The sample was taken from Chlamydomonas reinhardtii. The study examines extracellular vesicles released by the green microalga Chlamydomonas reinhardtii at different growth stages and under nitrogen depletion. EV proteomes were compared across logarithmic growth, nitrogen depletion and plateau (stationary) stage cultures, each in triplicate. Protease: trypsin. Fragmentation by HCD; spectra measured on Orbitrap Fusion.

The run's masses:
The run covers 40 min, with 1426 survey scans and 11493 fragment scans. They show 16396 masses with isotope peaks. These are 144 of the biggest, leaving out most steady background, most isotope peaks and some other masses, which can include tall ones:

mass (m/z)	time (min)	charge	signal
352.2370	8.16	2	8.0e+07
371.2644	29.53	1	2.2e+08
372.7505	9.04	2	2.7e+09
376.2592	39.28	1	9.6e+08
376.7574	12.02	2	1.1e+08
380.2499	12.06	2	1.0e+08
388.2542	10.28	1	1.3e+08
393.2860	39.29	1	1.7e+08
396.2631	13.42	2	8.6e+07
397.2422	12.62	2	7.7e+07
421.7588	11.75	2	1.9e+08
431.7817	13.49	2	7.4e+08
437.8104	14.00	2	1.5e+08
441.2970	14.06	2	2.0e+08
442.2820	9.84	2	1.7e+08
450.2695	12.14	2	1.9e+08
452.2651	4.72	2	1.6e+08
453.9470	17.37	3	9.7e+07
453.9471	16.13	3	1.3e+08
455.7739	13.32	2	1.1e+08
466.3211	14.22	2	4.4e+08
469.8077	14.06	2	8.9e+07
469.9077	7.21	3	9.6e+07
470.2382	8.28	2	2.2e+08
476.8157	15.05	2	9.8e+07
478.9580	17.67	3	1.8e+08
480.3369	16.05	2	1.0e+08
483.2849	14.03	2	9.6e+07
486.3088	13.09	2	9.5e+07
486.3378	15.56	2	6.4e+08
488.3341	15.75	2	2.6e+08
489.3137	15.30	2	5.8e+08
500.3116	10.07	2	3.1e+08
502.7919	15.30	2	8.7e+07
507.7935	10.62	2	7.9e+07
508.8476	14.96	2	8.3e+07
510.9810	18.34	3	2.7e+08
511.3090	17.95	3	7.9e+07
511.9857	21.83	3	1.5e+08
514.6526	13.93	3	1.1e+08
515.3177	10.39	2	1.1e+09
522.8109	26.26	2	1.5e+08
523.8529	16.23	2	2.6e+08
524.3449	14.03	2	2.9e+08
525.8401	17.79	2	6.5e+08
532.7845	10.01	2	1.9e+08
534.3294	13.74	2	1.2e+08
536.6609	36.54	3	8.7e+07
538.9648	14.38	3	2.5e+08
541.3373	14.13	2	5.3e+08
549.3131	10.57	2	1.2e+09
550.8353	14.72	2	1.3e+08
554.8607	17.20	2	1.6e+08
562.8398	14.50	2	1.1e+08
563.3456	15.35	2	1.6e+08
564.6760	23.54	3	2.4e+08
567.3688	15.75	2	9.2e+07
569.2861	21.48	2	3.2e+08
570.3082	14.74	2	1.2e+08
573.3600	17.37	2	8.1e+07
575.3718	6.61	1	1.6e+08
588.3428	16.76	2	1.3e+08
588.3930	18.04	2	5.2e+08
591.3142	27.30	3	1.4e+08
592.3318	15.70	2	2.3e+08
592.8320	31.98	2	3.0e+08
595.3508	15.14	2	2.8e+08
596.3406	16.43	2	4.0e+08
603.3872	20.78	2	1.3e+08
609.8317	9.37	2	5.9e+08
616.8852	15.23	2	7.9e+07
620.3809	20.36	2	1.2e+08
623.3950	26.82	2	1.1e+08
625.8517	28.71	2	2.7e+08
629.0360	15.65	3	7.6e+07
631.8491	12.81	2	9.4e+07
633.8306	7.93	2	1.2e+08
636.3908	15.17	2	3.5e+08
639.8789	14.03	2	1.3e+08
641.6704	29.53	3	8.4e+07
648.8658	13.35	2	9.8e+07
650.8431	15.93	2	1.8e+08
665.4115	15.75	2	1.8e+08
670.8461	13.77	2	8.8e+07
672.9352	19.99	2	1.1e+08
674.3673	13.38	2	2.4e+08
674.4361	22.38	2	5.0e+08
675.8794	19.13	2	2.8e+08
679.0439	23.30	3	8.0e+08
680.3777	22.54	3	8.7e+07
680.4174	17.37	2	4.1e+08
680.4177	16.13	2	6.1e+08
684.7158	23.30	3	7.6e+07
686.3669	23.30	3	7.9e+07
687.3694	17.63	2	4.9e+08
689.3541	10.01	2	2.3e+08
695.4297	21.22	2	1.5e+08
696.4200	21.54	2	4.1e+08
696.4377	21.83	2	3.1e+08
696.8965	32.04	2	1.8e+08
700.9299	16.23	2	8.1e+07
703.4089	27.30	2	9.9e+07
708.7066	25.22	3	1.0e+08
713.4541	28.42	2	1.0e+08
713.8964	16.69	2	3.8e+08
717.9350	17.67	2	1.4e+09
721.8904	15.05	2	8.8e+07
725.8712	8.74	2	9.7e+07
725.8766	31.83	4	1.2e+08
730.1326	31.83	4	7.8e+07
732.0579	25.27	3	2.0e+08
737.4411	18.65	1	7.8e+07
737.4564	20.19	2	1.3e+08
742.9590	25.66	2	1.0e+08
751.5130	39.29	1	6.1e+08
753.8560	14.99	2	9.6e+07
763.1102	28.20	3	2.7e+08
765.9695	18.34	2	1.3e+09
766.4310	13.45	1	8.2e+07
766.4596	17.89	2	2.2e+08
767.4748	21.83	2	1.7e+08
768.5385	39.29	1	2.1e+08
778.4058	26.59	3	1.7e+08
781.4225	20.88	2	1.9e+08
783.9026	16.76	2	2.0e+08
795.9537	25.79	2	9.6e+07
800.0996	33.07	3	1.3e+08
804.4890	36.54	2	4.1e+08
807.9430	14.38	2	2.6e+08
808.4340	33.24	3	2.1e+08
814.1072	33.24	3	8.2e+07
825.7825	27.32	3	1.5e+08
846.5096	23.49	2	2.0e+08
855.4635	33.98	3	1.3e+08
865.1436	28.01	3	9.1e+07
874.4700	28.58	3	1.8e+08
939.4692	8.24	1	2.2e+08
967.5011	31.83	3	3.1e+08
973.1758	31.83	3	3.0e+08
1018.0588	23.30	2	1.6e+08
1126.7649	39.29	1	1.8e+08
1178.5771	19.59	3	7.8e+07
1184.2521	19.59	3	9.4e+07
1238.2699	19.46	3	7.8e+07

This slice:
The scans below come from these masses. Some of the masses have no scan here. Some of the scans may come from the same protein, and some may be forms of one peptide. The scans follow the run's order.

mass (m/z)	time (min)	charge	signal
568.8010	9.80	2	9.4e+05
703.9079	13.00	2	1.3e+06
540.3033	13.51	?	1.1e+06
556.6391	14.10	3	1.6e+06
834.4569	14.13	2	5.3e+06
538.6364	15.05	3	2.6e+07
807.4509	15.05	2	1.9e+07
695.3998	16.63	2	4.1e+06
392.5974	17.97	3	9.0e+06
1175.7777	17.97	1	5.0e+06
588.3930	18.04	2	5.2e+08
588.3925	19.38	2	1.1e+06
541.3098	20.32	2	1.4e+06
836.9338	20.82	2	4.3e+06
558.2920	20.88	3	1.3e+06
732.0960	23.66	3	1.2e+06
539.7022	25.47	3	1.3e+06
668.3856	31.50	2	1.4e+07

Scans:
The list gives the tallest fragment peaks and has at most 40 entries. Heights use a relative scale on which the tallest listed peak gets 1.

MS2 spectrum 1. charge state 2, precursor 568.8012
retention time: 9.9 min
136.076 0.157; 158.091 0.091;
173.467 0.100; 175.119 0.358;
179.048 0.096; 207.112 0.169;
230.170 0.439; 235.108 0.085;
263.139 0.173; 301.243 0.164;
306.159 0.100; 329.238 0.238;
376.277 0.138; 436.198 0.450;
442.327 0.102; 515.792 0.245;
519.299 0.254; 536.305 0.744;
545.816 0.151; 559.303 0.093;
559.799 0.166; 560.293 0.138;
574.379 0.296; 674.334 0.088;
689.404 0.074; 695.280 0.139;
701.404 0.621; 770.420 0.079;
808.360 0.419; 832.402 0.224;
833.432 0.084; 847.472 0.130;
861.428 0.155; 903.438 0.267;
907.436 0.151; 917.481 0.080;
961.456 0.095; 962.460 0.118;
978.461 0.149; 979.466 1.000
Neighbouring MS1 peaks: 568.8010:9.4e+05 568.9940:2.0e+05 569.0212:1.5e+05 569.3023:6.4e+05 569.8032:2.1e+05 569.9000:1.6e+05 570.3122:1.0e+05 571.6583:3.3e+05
Assignment: [+229.1629]-VLSGDC[+57.0215]TR
Assignment confidence: strong, 95%
Peak identities: [(701.404, "b5"), (436.198, "y3"), (230.170, "whole tag"), (808.360, "y7"), (175.119, "y1"), (329.238, "b1"), (559.799, "precursor-H2O(2+)"), (301.243, "a1"), (861.428, "b6"), (695.280, "y6"), (560.293, "precursor-NH3(2+)"), (442.327, "b2"), (158.091, "y1-NH3")]

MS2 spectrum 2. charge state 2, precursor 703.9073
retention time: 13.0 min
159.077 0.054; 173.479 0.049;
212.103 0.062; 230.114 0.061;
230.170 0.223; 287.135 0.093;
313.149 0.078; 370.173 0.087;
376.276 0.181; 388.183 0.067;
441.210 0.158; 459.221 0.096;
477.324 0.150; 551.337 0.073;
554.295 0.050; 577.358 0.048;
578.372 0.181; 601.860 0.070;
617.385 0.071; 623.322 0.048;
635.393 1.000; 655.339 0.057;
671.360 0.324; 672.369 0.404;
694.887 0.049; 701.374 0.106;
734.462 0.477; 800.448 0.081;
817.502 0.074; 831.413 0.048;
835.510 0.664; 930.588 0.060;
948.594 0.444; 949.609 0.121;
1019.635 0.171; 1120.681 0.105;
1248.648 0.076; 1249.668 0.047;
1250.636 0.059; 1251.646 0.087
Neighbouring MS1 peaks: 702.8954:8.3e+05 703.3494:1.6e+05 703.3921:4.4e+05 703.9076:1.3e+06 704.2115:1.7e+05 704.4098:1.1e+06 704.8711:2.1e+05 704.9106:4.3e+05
Assignment: SAQTALTVGTTK[+229.1629]
Assignment confidence: very strong, 99%
Peak identities: [(635.393, "y4"), (835.510, "y6"), (734.462, "y5"), (948.594, "y7"), (230.170, "whole tag"), (578.372, "y3"), (376.276, "y1"), (1019.635, "y8"), (441.210, "b5-H2O"), (477.324, "y2"), (1120.681, "y9"), (459.221, "b5"), (287.135, "b3"), (370.173, "b4-H2O"), (817.502, "y6-H2O"), (617.385, "y4-H2O"), (388.183, "b4"), (212.103, "int(QT-H2O)"), (230.114, "int(QT)"), (930.588, "y7-H2O"), (655.339, "b7-H2O"), (159.077, "b2"), (554.295, "b6-H2O")]

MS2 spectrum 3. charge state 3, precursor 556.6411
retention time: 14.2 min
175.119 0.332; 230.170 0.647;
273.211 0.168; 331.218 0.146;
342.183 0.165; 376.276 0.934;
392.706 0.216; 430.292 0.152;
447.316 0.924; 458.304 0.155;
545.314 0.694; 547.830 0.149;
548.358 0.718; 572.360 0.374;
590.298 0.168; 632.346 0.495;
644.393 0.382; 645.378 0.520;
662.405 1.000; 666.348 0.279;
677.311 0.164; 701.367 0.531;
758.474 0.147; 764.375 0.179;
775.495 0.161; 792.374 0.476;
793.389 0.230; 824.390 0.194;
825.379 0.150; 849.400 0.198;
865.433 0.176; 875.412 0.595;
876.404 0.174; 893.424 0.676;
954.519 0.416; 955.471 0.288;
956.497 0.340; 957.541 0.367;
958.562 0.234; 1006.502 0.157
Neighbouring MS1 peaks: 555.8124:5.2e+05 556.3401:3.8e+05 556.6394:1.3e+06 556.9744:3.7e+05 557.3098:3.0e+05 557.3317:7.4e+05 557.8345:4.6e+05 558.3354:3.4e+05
Assignment: [+229.1629]-TVDSC[+57.0215]TLNTAK[+229.1629]
Assignment confidence: very strong, 99%
Peak identities: [(662.405, "y4"), (376.276, "y1"), (447.316, "y2"), (548.358, "y3"), (545.314, "b3"), (893.424, "b6"), (230.170, "whole tag"), (875.412, "b6-H2O"), (645.378, "y4-NH3"), (632.346, "b4"), (792.374, "b5"), (644.393, "y4-H2O"), (865.433, "a6"), (775.495, "y5"), (1006.502, "b7"), (430.292, "b2"), (758.474, "y5-NH3"), (331.218, "b1")]

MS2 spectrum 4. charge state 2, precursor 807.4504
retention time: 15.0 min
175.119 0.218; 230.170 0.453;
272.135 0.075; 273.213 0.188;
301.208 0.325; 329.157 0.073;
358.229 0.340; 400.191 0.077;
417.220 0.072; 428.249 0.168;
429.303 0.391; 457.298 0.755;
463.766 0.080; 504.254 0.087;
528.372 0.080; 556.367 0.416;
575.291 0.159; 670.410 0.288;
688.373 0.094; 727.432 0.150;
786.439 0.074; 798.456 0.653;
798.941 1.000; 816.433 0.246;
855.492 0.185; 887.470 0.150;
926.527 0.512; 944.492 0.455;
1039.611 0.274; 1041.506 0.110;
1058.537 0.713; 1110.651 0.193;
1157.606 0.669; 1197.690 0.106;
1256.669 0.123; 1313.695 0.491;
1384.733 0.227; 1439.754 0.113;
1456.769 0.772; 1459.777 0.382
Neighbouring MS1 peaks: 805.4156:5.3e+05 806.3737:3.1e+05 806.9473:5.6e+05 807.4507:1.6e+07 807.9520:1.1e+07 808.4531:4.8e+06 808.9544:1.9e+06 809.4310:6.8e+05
Assignment: [+229.1629]-AGVVNGAGAIASAGNR
Assignment confidence: very strong, 99%
Peak identities: [(798.941, "precursor-NH3(2+)"), (457.298, "b3"), (1058.537, "y12"), (1157.606, "y13"), (926.527, "b9"), (1313.695, "y15"), (944.492, "y11"), (230.170, "whole tag"), (556.367, "b4"), (429.303, "a3"), (358.229, "b2"), (301.208, "b1"), (670.410, "b5"), (1039.611, "b10"), (816.433, "y9"), (175.119, "y1"), (1110.651, "b11"), (273.213, "a1"), (855.492, "b8"), (575.291, "y6"), (727.432, "b6"), (887.470, "y10"), (1256.669, "y14"), (1041.506, "y12-NH3"), (1197.690, "b12"), (688.373, "y7"), (504.254, "y5"), (528.372, "a4"), (400.191, "y4-NH3"), (272.135, "y2-NH3"), (329.157, "y3-NH3"), (417.220, "y4")]

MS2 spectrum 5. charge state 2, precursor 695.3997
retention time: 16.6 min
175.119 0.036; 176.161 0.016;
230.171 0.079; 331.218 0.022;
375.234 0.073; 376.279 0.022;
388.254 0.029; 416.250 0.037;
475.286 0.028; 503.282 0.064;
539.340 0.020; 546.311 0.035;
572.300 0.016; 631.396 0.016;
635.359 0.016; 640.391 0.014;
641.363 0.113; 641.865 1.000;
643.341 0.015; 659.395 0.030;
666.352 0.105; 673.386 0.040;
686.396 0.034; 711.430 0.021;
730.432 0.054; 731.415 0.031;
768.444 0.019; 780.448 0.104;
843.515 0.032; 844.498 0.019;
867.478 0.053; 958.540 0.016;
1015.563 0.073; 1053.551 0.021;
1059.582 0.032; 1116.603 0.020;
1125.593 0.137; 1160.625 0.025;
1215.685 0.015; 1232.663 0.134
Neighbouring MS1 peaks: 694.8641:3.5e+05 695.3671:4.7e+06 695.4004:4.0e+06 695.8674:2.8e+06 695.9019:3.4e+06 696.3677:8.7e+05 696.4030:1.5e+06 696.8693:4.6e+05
Assignment: [+229.1629]-TTNIAIGDTVR
Assignment confidence: very strong, 99%
Peak identities: [(230.171, "whole tag"), (375.234, "y3"), (1015.563, "b8"), (730.432, "b5"), (175.119, "y1"), (546.311, "b3"), (686.396, "precursor-H2O(2+)"), (843.515, "b6"), (1059.582, "y10"), (731.415, "y7"), (659.395, "b4"), (331.218, "b1"), (1116.603, "b9"), (844.498, "y8"), (958.540, "y9"), (631.396, "a4"), (1215.685, "b10"), (643.341, "y6-NH3")]

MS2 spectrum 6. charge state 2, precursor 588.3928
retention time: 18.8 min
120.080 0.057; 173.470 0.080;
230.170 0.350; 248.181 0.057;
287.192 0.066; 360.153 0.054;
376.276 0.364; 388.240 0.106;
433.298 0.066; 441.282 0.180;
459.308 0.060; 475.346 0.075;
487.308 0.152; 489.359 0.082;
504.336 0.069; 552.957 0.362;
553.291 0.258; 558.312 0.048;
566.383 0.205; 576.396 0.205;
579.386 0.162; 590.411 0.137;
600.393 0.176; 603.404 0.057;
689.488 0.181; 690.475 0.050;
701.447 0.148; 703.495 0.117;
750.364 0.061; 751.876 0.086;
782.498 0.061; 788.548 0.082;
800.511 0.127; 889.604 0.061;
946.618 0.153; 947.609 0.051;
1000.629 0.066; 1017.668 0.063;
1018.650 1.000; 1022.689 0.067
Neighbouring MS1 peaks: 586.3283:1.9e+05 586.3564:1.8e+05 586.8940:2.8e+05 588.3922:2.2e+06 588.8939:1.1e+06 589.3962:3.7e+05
Assignment: [+229.1629]-GTVLTVK[+229.1629]
Assignment confidence: strong, 95%
Peak identities: [(376.276, "y1"), (230.170, "whole tag"), (576.396, "y3"), (689.488, "y4"), (600.393, "b4"), (579.386, "precursor-H2O(2+)"), (487.308, "b3"), (701.447, "b5"), (800.511, "b6"), (388.240, "b2"), (788.548, "y5"), (475.346, "y2"), (287.192, "b1"), (889.604, "y6"), (782.498, "b6-H2O"), (459.308, "a3")]

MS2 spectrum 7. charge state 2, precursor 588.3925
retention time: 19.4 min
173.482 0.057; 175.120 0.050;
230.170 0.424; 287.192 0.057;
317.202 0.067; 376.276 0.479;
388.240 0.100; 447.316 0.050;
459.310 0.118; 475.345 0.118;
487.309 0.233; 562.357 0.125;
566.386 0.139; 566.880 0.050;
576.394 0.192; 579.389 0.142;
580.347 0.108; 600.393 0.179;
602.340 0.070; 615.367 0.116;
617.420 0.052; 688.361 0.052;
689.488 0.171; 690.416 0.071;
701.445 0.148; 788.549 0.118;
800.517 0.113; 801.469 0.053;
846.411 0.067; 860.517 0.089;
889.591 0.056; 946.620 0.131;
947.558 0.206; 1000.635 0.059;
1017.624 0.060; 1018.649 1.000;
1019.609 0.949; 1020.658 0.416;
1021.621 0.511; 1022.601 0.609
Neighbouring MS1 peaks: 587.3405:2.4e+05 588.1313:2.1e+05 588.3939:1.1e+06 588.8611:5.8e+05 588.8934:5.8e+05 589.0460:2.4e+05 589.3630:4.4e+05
Same precursor as scan 6. Shared peaks include that scan's b5, b6, y1, y2, y3, y4, y5 and y6.
Assignment: [+229.1629]-GTVLTVK[+229.1629]
Assignment confidence: strong, 90%
Peak identities: [(376.276, "y1"), (230.170, "whole tag"), (487.309, "b3"), (576.394, "y3"), (600.393, "b4"), (689.488, "y4"), (701.445, "b5"), (579.389, "precursor-H2O(2+)"), (788.549, "y5"), (475.345, "y2"), (459.310, "a3"), (800.517, "b6"), (388.240, "b2"), (287.192, "b1"), (889.591, "y6")]

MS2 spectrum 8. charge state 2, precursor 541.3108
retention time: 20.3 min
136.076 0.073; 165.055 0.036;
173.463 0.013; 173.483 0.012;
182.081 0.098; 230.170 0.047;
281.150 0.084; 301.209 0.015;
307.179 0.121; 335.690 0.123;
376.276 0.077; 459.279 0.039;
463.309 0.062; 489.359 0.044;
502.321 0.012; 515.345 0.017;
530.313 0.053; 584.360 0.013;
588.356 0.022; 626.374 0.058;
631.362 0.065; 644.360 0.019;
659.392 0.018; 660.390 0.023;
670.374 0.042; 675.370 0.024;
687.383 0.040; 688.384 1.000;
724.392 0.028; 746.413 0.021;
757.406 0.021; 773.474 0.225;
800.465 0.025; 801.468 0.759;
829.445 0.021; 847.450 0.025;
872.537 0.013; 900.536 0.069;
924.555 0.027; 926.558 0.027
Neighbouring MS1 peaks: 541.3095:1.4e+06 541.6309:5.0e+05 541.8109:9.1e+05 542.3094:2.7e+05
Assignment: [+229.1629]-AGTATGLVY
Assignment confidence: very strong, 99%
Peak identities: [(688.384, "b6"), (801.468, "b7"), (773.474, "a7"), (182.081, "y1"), (281.150, "y2"), (136.076, "Y immonium"), (900.536, "b8"), (631.362, "b5"), (530.313, "b4"), (230.170, "whole tag"), (670.374, "b6-H2O"), (459.279, "b3"), (724.392, "y7"), (660.390, "a6"), (301.209, "b1"), (872.537, "a8"), (502.321, "a4")]

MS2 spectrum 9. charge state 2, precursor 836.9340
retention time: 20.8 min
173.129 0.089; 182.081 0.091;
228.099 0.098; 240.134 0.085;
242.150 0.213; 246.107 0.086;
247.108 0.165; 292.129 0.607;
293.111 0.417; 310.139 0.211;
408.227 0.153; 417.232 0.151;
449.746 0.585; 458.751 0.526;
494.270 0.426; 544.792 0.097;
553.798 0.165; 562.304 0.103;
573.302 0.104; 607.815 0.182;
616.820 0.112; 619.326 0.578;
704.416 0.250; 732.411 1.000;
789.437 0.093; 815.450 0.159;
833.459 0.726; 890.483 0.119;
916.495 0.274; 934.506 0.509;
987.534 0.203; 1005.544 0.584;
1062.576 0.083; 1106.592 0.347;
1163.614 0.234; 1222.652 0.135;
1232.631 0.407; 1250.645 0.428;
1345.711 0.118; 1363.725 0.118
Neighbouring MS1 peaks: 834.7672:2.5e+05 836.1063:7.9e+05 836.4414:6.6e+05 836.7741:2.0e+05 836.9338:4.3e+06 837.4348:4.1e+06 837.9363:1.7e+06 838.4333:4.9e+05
Assignment: [+229.1629]-ASSSGITTATGSLQY
Assignment confidence: very strong, 99%
Peak identities: [(732.411, "b6"), (833.459, "b7"), (292.129, "y2-H2O"), (1005.544, "b9"), (619.326, "b5"), (934.506, "b8"), (1250.645, "b12"), (293.111, "y2-NH3"), (1232.631, "b12-H2O"), (1106.592, "b10"), (916.495, "b8-H2O"), (704.416, "a6"), (1163.614, "b11"), (242.150, "int(LQ)"), (310.139, "y2"), (987.534, "b9-H2O"), (815.450, "b7-H2O"), (1222.652, "a12"), (1363.725, "b13"), (1345.711, "b13-H2O"), (562.304, "b4"), (228.099, "int(TGS-H2O)"), (182.081, "y1"), (246.107, "int(TGS)")]

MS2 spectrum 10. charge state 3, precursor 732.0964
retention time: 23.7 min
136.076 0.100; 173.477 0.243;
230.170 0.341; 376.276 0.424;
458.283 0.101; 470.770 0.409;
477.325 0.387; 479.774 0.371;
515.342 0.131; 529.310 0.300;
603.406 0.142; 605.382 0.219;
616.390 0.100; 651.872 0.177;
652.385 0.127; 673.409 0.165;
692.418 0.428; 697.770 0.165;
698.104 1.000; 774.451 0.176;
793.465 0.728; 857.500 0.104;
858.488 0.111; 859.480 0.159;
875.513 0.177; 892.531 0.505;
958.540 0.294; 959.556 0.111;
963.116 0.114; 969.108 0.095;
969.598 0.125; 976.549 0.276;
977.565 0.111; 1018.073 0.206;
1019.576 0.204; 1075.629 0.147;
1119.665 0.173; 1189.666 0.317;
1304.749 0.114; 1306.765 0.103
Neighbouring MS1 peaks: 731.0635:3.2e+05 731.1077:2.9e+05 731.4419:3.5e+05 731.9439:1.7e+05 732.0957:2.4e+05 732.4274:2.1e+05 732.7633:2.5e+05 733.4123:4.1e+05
Assignment: [+229.1629]-TAITGTTTVNIVTSQTK[+229.1629]
Assignment confidence: very strong, 99%
Peak identities: [(793.465, "y5"), (892.531, "y6"), (692.418, "y4"), (376.276, "y1"), (477.325, "y2"), (230.170, "whole tag"), (1189.666, "b10"), (958.540, "b8-H2O"), (976.549, "b8"), (605.382, "y3"), (875.513, "b7"), (651.872, "y10-NH3(2+)"), (774.451, "b6"), (1119.665, "y8"), (673.409, "b5"), (1075.629, "b9"), (515.342, "b3"), (857.500, "b7-H2O"), (616.390, "b4")]

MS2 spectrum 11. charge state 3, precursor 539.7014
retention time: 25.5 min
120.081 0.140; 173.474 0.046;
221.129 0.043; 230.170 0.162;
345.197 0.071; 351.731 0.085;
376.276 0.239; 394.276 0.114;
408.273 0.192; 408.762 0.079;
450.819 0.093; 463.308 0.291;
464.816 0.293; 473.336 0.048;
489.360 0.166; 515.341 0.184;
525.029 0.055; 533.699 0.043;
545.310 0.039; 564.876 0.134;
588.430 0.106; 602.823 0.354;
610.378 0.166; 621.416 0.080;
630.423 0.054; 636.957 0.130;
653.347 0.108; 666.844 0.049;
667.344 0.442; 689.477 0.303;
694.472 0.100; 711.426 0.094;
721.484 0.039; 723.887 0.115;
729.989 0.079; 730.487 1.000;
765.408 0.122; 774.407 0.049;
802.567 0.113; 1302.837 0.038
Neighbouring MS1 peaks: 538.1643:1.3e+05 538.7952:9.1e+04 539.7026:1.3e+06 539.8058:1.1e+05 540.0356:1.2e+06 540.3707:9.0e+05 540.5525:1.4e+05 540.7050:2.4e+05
Assignment: [+229.1629]-DK[+229.1629]IITVLK[+229.1629]
Assignment confidence: very strong, 99%
Peak identities: [(689.477, "y4"), (464.816, "b4(2+)"), (376.276, "y1"), (408.273, "b3(2+)"), (515.341, "b5(2+)"), (489.360, "y2"), (230.170, "whole tag"), (564.876, "b6(2+)"), (636.957, "y7(2+)"), (802.567, "y5"), (588.430, "y3"), (351.731, "b2(2+)"), (621.416, "b7(2+)"), (345.197, "b1"), (533.699, "precursor-H2O(3+)")]

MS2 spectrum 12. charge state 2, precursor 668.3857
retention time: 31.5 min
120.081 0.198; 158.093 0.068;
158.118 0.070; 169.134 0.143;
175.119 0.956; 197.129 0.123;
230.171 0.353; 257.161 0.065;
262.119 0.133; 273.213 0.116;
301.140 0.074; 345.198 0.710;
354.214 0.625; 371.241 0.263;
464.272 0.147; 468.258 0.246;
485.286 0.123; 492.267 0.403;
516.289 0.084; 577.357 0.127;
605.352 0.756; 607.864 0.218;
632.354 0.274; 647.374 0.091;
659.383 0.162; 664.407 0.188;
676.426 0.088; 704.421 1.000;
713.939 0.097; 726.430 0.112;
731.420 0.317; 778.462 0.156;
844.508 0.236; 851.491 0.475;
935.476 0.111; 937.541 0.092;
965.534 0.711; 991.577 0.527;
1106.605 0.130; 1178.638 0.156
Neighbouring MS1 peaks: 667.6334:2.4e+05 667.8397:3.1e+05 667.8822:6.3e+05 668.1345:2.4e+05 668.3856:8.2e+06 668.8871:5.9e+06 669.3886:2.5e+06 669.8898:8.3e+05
Assignment: [+229.1629]-DFLVFNPVR
Assignment confidence: very strong, 99%
Peak identities: [(704.421, "b4"), (175.119, "y1"), (605.352, "b3"), (965.534, "b6"), (345.198, "b1"), (354.214, "y3-NH3"), (991.577, "y8"), (851.491, "b5"), (492.267, "b2"), (230.171, "whole tag"), (731.420, "y6"), (632.354, "y5"), (371.241, "y3"), (468.258, "y4-NH3"), (844.508, "y7"), (120.081, "F immonium"), (659.383, "precursor-H2O(2+)"), (464.272, "a2"), (169.134, "int(PV-CO)"), (262.119, "int(FN)"), (577.357, "a3"), (197.129, "int(PV)"), (485.286, "y4"), (937.541, "a6"), (676.426, "a4"), (158.093, "y1-NH3"), (257.161, "y2-NH3")]

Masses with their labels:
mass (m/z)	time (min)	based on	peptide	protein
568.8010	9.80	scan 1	[+229.1629]-VLSGDC[+57.0215]TR	Uncharacterized protein (A0A2K3CNK7)
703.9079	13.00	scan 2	SAQTALTVGTTK[+229.1629]	Uncharacterized protein (A0A2K3CNK7)
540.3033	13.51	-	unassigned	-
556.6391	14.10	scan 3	[+229.1629]-TVDSC[+57.0215]TLNTAK[+229.1629]	Uncharacterized protein (A0A2K3CNK7)
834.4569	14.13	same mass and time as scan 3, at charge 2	[+229.1629]-TVDSC[+57.0215]TLNTAK[+229.1629]	Uncharacterized protein (A0A2K3CNK7)
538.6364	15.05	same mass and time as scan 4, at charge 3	[+229.1629]-AGVVNGAGAIASAGNR	Uncharacterized protein (A0A2K3CNK7)
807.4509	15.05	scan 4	[+229.1629]-AGVVNGAGAIASAGNR	Uncharacterized protein (A0A2K3CNK7)
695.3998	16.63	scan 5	[+229.1629]-TTNIAIGDTVR	Uncharacterized protein (A0A2K3CNK7)
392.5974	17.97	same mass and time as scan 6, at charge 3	[+229.1629]-GTVLTVK[+229.1629]	Uncharacterized protein (A0A2K3CNK7)
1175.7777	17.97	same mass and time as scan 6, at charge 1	[+229.1629]-GTVLTVK[+229.1629]	Uncharacterized protein (A0A2K3CNK7)
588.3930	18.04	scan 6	[+229.1629]-GTVLTVK[+229.1629]	Uncharacterized protein (A0A2K3CNK7)
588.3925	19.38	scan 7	[+229.1629]-GTVLTVK[+229.1629]	Uncharacterized protein (A0A2K3CNK7)
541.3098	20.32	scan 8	[+229.1629]-AGTATGLVY	Uncharacterized protein (A0A2K3CNK7)
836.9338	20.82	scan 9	[+229.1629]-ASSSGITTATGSLQY	Uncharacterized protein (A0A2K3CNK7)
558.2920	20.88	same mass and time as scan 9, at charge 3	[+229.1629]-ASSSGITTATGSLQY	Uncharacterized protein (A0A2K3CNK7)
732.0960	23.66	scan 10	[+229.1629]-TAITGTTTVNIVTSQTK[+229.1629]	Uncharacterized protein (A0A2K3CNK7)
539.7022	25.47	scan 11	[+229.1629]-DK[+229.1629]IITVLK[+229.1629]	Uncharacterized protein (A0A2K3CNK7)
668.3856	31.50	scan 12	[+229.1629]-DFLVFNPVR	Uncharacterized protein (A0A2K3CNK7)

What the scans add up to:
- Scans 1, 2, 3, 4, 5, 6, 7, 8, 9, 10, 11 and 12: 11 peptides of Uncharacterized protein (CHLRE_18g750047v5, A0A2K3CNK7). These scans cover residues 1021-1031, 1359-1365, 1450-1458, 1479-1495, 1794-1801, 1815-1825, 1828-1842, 1931-1942, 2369-2377 and 2769-2792 of its 4534 residues.